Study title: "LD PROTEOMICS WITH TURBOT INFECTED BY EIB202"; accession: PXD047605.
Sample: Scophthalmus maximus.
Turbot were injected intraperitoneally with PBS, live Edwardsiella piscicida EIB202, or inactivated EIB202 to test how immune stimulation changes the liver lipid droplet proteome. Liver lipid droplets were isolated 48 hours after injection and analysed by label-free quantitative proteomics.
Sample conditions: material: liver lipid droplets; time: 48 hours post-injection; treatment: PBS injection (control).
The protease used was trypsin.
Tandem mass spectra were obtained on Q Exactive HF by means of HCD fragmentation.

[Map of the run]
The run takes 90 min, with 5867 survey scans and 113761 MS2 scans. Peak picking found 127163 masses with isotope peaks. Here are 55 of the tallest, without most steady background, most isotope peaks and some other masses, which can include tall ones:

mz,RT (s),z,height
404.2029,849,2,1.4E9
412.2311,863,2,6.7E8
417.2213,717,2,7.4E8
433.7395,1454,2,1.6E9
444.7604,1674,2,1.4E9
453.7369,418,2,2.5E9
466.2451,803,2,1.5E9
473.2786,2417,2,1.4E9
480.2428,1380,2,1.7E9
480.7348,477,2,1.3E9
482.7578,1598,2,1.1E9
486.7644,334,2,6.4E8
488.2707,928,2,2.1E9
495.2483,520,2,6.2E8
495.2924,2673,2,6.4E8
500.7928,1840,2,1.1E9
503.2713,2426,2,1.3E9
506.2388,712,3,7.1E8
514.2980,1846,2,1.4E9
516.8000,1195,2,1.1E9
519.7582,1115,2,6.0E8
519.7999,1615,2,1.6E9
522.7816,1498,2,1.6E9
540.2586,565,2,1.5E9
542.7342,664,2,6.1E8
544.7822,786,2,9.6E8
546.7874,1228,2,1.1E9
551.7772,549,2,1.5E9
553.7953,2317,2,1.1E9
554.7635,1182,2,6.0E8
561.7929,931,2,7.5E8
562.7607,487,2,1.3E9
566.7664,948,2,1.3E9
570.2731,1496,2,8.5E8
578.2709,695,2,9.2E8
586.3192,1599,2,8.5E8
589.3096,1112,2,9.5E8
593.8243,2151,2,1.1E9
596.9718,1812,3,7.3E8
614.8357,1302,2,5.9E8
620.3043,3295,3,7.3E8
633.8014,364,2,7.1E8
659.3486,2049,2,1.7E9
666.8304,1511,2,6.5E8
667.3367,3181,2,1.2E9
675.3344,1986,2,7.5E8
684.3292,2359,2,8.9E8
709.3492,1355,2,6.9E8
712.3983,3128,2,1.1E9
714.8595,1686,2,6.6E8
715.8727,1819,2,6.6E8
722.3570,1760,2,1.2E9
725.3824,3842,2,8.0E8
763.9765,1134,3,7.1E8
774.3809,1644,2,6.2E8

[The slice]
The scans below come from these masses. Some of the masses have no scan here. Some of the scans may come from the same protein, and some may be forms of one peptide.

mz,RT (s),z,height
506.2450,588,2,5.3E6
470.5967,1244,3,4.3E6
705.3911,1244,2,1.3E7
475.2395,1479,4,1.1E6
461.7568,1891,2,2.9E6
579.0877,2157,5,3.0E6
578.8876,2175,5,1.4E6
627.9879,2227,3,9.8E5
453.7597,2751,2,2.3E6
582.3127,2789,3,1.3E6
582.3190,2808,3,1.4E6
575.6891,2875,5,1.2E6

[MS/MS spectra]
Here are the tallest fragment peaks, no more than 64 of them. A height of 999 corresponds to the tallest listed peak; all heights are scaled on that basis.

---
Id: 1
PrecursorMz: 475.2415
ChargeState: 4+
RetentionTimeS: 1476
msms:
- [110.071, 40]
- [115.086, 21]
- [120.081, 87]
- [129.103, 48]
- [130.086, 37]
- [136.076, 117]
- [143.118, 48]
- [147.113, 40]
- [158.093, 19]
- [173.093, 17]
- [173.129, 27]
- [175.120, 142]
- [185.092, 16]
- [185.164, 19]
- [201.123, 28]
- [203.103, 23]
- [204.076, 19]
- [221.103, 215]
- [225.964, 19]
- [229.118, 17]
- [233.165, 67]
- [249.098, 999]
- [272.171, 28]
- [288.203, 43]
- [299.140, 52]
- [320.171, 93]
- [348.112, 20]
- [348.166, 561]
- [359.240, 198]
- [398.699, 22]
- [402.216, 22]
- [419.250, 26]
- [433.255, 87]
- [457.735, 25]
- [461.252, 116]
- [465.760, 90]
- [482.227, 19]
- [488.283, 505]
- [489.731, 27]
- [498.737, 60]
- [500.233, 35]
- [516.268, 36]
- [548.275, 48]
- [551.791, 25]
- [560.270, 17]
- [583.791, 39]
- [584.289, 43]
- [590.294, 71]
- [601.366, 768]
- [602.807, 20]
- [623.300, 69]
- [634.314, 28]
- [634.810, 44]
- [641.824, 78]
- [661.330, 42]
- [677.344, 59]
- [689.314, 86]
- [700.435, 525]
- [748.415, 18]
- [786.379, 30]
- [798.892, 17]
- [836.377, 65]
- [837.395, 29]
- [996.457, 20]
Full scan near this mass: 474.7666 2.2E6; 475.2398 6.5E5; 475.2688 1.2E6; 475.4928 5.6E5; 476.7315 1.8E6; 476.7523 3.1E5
Suggested sequence: TTVSEITAVEASHM(+15.99)LHR
Assignment confidence: 0.90
Matched peaks:
175.120  y1
398.699  y6^2
996.457  y8
498.737  y8^2
548.275  y9^2
583.791  y10^2
634.314  y11^2
798.892  y14^2
203.103  b2
158.093  y1-NH3
489.731  y8-H2O^2
551.791  y10-CH4SO^2
185.092  b2-H2O
500.233  b5-H2O
110.071  Imm-H
584.289  y10^2 isotope

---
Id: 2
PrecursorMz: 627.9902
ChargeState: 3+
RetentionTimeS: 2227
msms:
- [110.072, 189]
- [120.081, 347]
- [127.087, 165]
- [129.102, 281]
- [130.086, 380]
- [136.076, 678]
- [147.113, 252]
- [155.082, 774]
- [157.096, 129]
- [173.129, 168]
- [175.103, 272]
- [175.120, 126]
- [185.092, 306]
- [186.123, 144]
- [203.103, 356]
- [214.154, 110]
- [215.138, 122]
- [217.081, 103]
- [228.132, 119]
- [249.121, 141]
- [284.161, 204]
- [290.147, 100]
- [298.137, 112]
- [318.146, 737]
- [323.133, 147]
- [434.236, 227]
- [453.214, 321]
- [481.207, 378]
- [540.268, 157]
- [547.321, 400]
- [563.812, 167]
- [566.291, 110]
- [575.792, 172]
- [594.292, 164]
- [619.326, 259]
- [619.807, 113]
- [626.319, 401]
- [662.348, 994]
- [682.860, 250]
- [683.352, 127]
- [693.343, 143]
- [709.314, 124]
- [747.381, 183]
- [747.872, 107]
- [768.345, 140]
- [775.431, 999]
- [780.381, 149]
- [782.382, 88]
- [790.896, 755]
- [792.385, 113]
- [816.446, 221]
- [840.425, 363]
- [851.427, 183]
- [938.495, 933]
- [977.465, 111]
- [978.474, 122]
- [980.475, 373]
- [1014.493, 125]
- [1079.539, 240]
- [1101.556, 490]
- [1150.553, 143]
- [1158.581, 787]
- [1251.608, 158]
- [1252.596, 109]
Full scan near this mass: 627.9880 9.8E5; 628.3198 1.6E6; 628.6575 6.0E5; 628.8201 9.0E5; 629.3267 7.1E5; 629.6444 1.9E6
Against scan 1, this peptide measures about 15.99 Da lighter. The peaks in common include that scan's b2 and y1. Moved by the same mass, divided by the ion's charge: scan 1's y8 to 980.475, y9^2 to 540.268, y10^2 to 575.792, y11^2 to 626.319, y14^2 to 790.896.
Suggested sequence: TTVSEITAVEASHMLHR
Assignment confidence: 0.99
Matched peaks:
175.120  y1
780.381  y6
851.427  y7
980.475  y8
1079.539  y9
540.268  y9^2
575.792  y10^2
1251.608  y11
626.319  y11^2
682.860  y12^2
747.381  y13^2
790.896  y14^2
840.425  y15^2
203.103  b2
782.382  y14-NH3^2
185.092  b2-H2O
284.161  b3-H2O
110.072  Imm-H

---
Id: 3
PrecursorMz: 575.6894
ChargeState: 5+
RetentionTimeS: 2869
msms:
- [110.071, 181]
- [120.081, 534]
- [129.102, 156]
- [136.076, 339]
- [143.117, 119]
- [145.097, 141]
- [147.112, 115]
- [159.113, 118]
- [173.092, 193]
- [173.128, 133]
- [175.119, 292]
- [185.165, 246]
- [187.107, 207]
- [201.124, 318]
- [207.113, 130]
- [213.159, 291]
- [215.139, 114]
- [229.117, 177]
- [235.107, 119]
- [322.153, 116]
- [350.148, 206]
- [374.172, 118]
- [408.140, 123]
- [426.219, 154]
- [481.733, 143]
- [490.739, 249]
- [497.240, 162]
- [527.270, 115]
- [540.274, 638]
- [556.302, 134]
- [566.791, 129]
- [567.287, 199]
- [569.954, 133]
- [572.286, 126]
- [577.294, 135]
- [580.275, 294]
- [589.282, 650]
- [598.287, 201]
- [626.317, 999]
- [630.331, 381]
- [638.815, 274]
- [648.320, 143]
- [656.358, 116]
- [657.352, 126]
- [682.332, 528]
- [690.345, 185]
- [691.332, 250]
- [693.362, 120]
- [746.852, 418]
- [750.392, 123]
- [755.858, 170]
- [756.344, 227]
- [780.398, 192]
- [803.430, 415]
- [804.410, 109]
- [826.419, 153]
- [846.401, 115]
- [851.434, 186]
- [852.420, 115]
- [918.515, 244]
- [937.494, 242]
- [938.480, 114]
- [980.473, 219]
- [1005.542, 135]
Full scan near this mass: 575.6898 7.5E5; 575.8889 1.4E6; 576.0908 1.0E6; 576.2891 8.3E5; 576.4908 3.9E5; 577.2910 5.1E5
Against scan 2, the neutral mass is about 992.46 Da heavier. The peaks in common include scan 2's y1, y6, y7, y8, y9^2 and y11^2.
Suggested sequence: AAVHC(+57.02)AHVFTTVSEITAVEASHMLHR
Assignment confidence: 0.99
Matched peaks:
175.119  y1
556.302  y4
693.362  y5
780.398  y6
851.434  y7
426.219  y7^2
980.473  y8
490.739  y8^2
540.274  y9^2
626.317  y11^2
374.172  b7^2
846.401  b8
497.240  b9^2
598.287  b11^2
691.332  b13^2
755.858  b14^2
481.733  y8-H2O^2
566.791  y10-H2O^2
589.282  b11-H2O^2
638.815  b12-H2O^2
682.332  b13-H2O^2
746.852  b14-H2O^2
572.286  precursor-NH3^5
145.097  int TA-CO
159.113  int VS-CO
173.092  int TA
173.128  int TV-CO
187.107  int VS
201.124  int TV
215.139  int IT
229.117  int VE
110.071  Imm-H
120.081  Imm-F

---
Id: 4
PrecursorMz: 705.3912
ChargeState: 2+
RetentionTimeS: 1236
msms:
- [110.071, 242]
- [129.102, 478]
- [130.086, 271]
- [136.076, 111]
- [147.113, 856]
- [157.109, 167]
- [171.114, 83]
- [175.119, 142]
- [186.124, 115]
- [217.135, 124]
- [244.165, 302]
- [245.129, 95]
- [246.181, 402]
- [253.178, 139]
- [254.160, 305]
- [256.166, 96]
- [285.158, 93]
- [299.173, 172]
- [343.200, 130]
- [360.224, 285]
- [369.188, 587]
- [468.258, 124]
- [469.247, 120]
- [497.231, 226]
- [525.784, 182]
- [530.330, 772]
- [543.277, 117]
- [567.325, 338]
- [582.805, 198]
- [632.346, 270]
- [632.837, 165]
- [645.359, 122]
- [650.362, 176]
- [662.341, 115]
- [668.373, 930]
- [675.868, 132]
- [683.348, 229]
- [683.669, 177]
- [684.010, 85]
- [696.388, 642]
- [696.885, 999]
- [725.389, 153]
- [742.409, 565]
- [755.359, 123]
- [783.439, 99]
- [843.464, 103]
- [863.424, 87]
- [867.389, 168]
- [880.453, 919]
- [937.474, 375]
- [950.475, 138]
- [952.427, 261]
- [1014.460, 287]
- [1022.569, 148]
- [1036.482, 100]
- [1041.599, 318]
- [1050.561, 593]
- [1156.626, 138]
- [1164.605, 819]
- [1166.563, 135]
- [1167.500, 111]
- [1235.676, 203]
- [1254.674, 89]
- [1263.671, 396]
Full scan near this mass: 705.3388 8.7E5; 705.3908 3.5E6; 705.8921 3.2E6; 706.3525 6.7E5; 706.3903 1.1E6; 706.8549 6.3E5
Suggested sequence: RPDVVTPN(+0.98)GLNVK
Assignment confidence: 0.99
Matched peaks:
147.113  y1
246.181  y2
360.224  y3
530.330  y5
645.359  y6
742.409  y7
843.464  y8
1041.599  y10
1156.626  y11
254.160  b2
369.188  b3
468.258  b4
567.325  b5
668.373  b6
880.453  b8
937.474  b9
469.247  b9^2
1050.561  b10
525.784  b10^2
1164.605  b11
582.805  b11^2
1263.671  b12
632.346  b12^2
129.102  y1-H2O
130.086  y1-NH3
343.200  y3-NH3
725.389  y7-NH3
1235.676  y12-H2O
650.362  b6-H2O
863.424  b8-NH3
1022.569  a10
696.388  precursor-H2O^2
696.885  precursor-NH3^2
171.114  int GL
285.158  int GLN

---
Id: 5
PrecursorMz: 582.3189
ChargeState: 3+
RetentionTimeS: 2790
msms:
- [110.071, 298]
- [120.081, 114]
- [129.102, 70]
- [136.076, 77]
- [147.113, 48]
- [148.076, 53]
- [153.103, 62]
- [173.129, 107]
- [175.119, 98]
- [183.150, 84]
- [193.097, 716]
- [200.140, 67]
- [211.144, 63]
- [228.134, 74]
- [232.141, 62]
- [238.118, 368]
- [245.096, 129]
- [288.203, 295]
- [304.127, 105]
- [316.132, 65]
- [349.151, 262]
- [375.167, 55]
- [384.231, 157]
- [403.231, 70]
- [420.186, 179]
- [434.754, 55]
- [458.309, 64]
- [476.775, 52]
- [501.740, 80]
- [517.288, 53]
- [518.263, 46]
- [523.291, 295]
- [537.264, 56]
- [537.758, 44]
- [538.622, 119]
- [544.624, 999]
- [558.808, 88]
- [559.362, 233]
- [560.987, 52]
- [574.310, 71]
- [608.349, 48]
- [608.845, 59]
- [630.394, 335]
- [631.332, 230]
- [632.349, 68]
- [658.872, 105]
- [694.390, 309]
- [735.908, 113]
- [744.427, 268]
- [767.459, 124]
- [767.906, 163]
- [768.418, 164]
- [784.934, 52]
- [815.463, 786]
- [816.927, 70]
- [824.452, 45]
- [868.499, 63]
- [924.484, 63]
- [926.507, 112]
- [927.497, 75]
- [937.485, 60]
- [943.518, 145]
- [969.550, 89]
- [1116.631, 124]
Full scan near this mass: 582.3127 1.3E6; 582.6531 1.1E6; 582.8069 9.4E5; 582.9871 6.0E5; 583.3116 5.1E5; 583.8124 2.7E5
Suggested sequence: IPM(+15.99)ATVFTTHATLLGR
Assignment confidence: 0.99
Matched peaks:
175.119  y1
232.141  y2
458.309  y4
559.362  y5
630.394  y6
767.459  y7
384.231  y7^2
868.499  y8
434.754  y8^2
969.550  y9
1116.631  y10
558.808  y10^2
608.349  y11^2
658.872  y12^2
694.390  y13^2
767.906  y14^2
544.624  y15^3
211.144  b2
735.908  y14-CH4SO^2
183.150  a2
560.987  precursor-CH4SO^3
316.132  int PM(+15.99)A
110.071  Imm-H
120.081  Imm-F
608.845  y11^2 isotope

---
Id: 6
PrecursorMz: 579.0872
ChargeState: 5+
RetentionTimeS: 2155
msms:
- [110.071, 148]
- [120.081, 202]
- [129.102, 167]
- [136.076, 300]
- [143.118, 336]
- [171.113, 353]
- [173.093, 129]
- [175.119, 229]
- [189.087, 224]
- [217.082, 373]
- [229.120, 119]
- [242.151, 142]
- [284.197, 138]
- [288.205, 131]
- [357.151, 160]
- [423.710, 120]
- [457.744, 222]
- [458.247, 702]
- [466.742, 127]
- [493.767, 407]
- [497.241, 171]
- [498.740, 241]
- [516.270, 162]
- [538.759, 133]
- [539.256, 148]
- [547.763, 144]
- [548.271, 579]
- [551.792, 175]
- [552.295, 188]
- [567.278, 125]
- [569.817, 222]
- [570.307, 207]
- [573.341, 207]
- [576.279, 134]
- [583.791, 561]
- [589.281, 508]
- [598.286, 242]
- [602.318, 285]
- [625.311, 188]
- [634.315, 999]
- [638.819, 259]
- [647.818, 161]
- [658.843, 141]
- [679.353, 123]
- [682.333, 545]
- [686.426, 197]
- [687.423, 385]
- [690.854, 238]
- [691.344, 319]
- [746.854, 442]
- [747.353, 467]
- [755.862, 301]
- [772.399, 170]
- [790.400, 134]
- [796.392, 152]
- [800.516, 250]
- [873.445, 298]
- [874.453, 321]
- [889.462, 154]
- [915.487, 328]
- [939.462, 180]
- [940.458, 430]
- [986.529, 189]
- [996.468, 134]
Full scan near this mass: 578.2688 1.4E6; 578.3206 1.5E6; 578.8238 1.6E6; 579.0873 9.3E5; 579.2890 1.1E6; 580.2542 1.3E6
Suggested sequence: AAVHC(+57.02)AHVFTTVSEITAVEASHM(+15.99)LHR at M+1
Assignment confidence: 0.98
Matched peaks:
175.119  y1
796.392  y6
996.468  y8
498.740  y8^2
548.271  y9^2
583.791  y10^2
634.315  y11^2
690.854  y12^2
682.333  y18^3
940.458  y25^3
242.151  b3
423.710  b8^2
497.241  b9^2
547.763  b10^2
598.286  b11^2
647.818  b12^2
691.344  b13^2
755.862  b14^2
466.742  y8-CH4SO^2
516.270  y9-CH4SO^2
551.792  y10-CH4SO^2
602.318  y11-CH4SO^2
625.311  y11-H2O^2
538.759  b10-H2O^2
589.281  b11-H2O^2
638.819  b12-H2O^2
746.854  b14-H2O^2
143.118  int AV-CO
171.113  int AV
173.093  int TA
189.087  int SE-CO
217.082  int SE
229.120  int VE
110.071  Imm-H
120.081  Imm-F
539.256  b10-H2O^2 isotope
552.295  y10-CH4SO^2 isotope
747.353  b14-H2O^2 isotope

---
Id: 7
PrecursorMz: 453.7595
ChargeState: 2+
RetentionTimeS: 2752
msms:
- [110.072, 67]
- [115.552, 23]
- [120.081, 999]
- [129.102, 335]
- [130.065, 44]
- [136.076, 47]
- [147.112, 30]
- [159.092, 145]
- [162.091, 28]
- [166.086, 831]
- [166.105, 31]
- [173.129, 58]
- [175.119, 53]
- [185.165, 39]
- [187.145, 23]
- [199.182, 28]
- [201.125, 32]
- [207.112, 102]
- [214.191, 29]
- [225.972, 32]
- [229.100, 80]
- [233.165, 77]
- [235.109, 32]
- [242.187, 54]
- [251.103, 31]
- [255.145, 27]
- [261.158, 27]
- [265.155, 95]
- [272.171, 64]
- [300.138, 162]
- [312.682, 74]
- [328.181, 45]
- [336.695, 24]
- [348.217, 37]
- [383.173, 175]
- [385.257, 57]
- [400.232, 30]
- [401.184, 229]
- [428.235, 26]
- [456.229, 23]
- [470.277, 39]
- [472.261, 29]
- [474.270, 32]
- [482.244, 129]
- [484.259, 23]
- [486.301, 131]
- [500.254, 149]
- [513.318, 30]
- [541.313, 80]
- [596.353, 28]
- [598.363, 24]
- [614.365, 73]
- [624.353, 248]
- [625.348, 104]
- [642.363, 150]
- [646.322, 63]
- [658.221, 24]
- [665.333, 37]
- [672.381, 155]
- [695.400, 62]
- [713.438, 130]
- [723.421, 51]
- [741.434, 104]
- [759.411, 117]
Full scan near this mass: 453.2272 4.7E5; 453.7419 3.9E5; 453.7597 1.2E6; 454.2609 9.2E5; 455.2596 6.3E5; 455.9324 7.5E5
Suggested sequence: KIPMATVF
Assignment confidence: 0.95
Matched peaks:
166.086  y1
265.155  y2
665.333  y6
242.187  b2
470.277  b4
541.313  b5
642.363  b6
741.434  b7
624.353  b6-H2O
312.682  b6-H2O^2
723.421  b7-H2O
214.191  a2
513.318  a5
614.365  a6
713.438  a7
173.129  int TV-CO
201.125  int TV
229.100  int PM
300.138  int PMA
401.184  int PMAT
500.254  int PMATV
120.081  Imm-F

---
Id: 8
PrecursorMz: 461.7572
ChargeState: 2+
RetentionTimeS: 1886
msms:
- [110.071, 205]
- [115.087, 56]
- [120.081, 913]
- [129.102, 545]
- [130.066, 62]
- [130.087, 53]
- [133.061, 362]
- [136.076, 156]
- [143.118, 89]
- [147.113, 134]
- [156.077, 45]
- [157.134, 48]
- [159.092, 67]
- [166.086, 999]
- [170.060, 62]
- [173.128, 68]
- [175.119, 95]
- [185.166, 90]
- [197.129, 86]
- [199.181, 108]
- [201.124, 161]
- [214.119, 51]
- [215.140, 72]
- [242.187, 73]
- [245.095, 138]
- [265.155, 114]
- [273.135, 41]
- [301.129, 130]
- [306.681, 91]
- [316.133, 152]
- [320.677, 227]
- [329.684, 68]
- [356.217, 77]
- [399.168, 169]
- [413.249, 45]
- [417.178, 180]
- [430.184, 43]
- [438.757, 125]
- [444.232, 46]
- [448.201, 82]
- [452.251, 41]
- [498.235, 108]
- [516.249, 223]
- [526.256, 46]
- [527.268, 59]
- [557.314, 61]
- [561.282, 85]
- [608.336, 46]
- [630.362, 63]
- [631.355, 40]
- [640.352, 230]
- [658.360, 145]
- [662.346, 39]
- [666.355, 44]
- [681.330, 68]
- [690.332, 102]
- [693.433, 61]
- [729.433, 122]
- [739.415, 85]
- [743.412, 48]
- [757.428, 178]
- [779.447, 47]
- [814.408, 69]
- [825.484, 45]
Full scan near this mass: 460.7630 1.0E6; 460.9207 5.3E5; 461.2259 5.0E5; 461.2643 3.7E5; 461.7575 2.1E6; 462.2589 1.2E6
Against scan 7, the neutral mass is about 16.00 Da heavier. Recurring here: scan 7's b2, y1 and y2. Moved by the same mass: scan 7's b5 to 557.314, b6 to 658.360, b7 to 757.428, y6 to 681.330.
Suggested sequence: KIPM(+15.99)ATVF
Assignment confidence: 0.90
Matched peaks:
166.086  y1
265.155  y2
681.330  y6
242.187  b2
557.314  b5
658.360  b6
329.684  b6^2
757.428  b7
640.352  b6-H2O
320.677  b6-H2O^2
693.433  b7-CH4SO
739.415  b7-H2O
630.362  a6
729.433  a7
316.133  int PM(+15.99)A
417.178  int PM(+15.99)AT
516.249  int PM(+15.99)ATV
120.081  Imm-F

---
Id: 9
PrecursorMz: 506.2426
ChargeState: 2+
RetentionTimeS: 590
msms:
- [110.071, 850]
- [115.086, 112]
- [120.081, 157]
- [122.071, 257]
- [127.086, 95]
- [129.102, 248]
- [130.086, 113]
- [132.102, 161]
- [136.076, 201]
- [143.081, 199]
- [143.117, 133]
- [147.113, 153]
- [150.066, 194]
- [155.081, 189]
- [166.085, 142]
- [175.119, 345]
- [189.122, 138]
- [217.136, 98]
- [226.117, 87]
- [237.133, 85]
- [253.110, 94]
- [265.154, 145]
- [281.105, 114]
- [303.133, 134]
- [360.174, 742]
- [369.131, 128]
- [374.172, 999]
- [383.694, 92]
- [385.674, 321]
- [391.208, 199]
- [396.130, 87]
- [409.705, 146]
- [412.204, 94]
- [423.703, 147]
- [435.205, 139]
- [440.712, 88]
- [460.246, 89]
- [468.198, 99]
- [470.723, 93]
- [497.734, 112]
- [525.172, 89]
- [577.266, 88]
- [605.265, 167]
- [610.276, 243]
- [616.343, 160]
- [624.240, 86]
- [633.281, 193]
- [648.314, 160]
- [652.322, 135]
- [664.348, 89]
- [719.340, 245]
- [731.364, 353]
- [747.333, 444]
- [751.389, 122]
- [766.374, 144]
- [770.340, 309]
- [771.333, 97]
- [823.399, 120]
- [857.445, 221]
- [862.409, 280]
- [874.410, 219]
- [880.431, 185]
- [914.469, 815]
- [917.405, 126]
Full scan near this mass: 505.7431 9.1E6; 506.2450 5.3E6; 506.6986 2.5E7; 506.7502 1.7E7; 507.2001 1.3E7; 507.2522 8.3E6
Suggested sequence: AAVHC(+57.02)AHVF
Assignment confidence: 0.99
Matched peaks:
166.085  y1
265.154  y2
237.133  y4^2
633.281  y5
770.340  y6
385.674  y6^2
435.205  y7^2
470.723  y8^2
143.081  b2
610.276  b6
747.333  b7
374.172  b7^2
423.703  b8^2
115.086  a2
719.340  a7
497.734  precursor-NH3^2
369.131  int HC(+57.02)A
468.198  int AVHC(+57.02)
110.071  Imm-H
120.081  Imm-F

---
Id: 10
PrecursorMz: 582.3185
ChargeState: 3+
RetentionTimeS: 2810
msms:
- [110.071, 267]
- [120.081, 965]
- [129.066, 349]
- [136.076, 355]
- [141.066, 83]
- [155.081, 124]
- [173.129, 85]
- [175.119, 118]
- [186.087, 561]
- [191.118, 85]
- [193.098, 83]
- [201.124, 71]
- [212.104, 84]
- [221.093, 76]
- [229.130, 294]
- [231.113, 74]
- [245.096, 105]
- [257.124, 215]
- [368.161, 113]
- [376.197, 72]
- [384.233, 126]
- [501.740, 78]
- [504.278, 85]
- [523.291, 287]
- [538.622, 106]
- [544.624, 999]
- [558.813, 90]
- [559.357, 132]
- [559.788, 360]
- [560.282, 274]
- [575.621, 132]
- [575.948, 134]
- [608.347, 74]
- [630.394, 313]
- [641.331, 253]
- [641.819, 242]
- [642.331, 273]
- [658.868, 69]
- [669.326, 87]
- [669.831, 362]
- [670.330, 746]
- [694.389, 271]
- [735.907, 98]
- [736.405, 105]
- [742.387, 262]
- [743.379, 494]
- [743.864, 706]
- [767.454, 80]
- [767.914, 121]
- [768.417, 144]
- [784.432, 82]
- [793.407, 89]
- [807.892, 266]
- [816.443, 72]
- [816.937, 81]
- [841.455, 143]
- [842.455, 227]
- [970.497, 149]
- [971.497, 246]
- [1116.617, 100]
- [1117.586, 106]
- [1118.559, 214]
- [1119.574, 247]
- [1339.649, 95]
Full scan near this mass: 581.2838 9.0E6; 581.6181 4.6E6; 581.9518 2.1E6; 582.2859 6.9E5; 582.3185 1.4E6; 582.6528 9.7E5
Same precursor as scan 5 and at about the same time. Recurring here: that scan's y7^2, y10, y10^2, y11^2, y12^2, y13^2, y14^2 and y15^3.
Suggested sequence: IPM(+15.99)ATVFTTHATLLGR
Assignment confidence: 0.99
Matched peaks:
175.119  y1
559.357  y5
630.394  y6
767.454  y7
384.233  y7^2
1116.617  y10
558.813  y10^2
608.347  y11^2
658.868  y12^2
694.389  y13^2
767.914  y14^2
544.624  y15^3
735.907  y14-CH4SO^2
110.071  Imm-H
120.081  Imm-F
736.405  y14-CH4SO^2 isotope
768.417  y14^2 isotope
Further peaks fit a co-eluting peptide: GAGAFGYFEVTHDITR, 3+, precursor 580.95. Ions: b2 129.066, b3 186.087, b4 257.124, y4 504.278, y6 742.387, y7 841.455, y8 970.497

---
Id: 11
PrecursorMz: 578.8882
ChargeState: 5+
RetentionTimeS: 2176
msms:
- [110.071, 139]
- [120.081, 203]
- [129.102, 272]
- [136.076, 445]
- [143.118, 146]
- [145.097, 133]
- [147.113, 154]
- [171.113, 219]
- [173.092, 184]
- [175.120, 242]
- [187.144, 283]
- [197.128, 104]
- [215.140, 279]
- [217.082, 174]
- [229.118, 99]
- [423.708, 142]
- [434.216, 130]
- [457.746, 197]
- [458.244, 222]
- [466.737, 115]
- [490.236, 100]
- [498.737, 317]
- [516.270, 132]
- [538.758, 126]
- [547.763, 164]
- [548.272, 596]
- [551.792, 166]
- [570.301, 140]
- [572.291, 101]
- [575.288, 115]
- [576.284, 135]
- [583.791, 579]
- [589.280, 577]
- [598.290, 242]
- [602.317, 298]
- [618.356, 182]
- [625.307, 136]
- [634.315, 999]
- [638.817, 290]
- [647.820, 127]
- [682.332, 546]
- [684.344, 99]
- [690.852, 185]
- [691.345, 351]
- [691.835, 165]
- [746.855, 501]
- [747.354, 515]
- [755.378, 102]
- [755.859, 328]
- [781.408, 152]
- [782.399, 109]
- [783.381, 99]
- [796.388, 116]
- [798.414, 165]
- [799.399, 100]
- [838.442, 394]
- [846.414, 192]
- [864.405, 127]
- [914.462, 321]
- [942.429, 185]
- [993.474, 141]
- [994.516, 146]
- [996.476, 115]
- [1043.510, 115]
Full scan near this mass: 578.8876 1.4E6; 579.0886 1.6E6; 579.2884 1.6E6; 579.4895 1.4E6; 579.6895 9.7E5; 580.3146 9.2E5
Against scan 3, this peptide measures about 15.99 Da heavier. The peaks in common include that scan's b8, b11^2, b13^2, b14^2 and y1. Moved by the same mass, divided by the ion's charge: that scan's y4 to 572.291, y6 to 796.388, y7^2 to 434.216, y8 to 996.476, y8^2 to 498.737.
Suggested sequence: AAVHC(+57.02)AHVFTTVSEITAVEASHM(+15.99)LHR
Assignment confidence: 0.99
Matched peaks:
175.120  y1
572.291  y4
796.388  y6
434.216  y7^2
996.476  y8
498.737  y8^2
548.272  y9^2
583.791  y10^2
634.315  y11^2
690.852  y12^2
755.378  y13^2
846.414  b8
423.708  b8^2
993.474  b9
547.763  b10^2
598.290  b11^2
647.820  b12^2
691.345  b13^2
755.859  b14^2
466.737  y8-CH4SO^2
516.270  y9-CH4SO^2
551.792  y10-CH4SO^2
602.317  y11-CH4SO^2
625.307  y11-H2O^2
538.758  b10-H2O^2
589.280  b11-H2O^2
638.817  b12-H2O^2
746.855  b14-H2O^2
575.288  precursor-H2O^5
143.118  int AV-CO
145.097  int TA-CO
171.113  int AV
173.092  int TA
187.144  int IT-CO
197.128  int IT-H2O
215.140  int IT
217.082  int SE
229.118  int VE
110.071  Imm-H
120.081  Imm-F
747.354  b14-H2O^2 isotope

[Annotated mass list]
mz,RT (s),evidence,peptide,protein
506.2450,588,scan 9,AAVHC(+57.02)AHVF,Glycogen [starch] synthase (A0A2U9B260)
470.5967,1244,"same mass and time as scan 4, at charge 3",RPDVVTPN(+0.98)GLNVK,Glycogen [starch] synthase (A0A2U9B260)
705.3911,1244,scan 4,RPDVVTPN(+0.98)GLNVK,Glycogen [starch] synthase (A0A2U9B260)
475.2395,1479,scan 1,TTVSEITAVEASHM(+15.99)LHR,Glycogen [starch] synthase (A0A2U9B260)
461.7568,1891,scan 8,KIPM(+15.99)ATVF,Glycogen [starch] synthase (A0A2U9B260)
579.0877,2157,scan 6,AAVHC(+57.02)AHVFTTVSEITAVEASHM(+15.99)LHR at M+1,Glycogen [starch] synthase (A0A2U9B260)
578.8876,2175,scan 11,AAVHC(+57.02)AHVFTTVSEITAVEASHM(+15.99)LHR,Glycogen [starch] synthase (A0A2U9B260)
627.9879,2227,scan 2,TTVSEITAVEASHMLHR,Glycogen [starch] synthase (A0A2U9B260)
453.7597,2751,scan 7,KIPMATVF,Glycogen [starch] synthase (A0A2U9B260)
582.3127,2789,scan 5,IPM(+15.99)ATVFTTHATLLGR,Glycogen [starch] synthase (A0A2U9B260)
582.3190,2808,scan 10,IPM(+15.99)ATVFTTHATLLGR,Glycogen [starch] synthase (A0A2U9B260)
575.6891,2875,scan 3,AAVHC(+57.02)AHVFTTVSEITAVEASHMLHR,Glycogen [starch] synthase (A0A2U9B260)

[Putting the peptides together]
- Scans 1, 2, 3, 4, 5, 6, 7, 8, 9, 10 and 11: 6 peptides of Glycogen [starch] synthase (SMAX5B_007693, A0A2U9B260). These scans cover residues 197-213 and 249-287 of its 704 residues.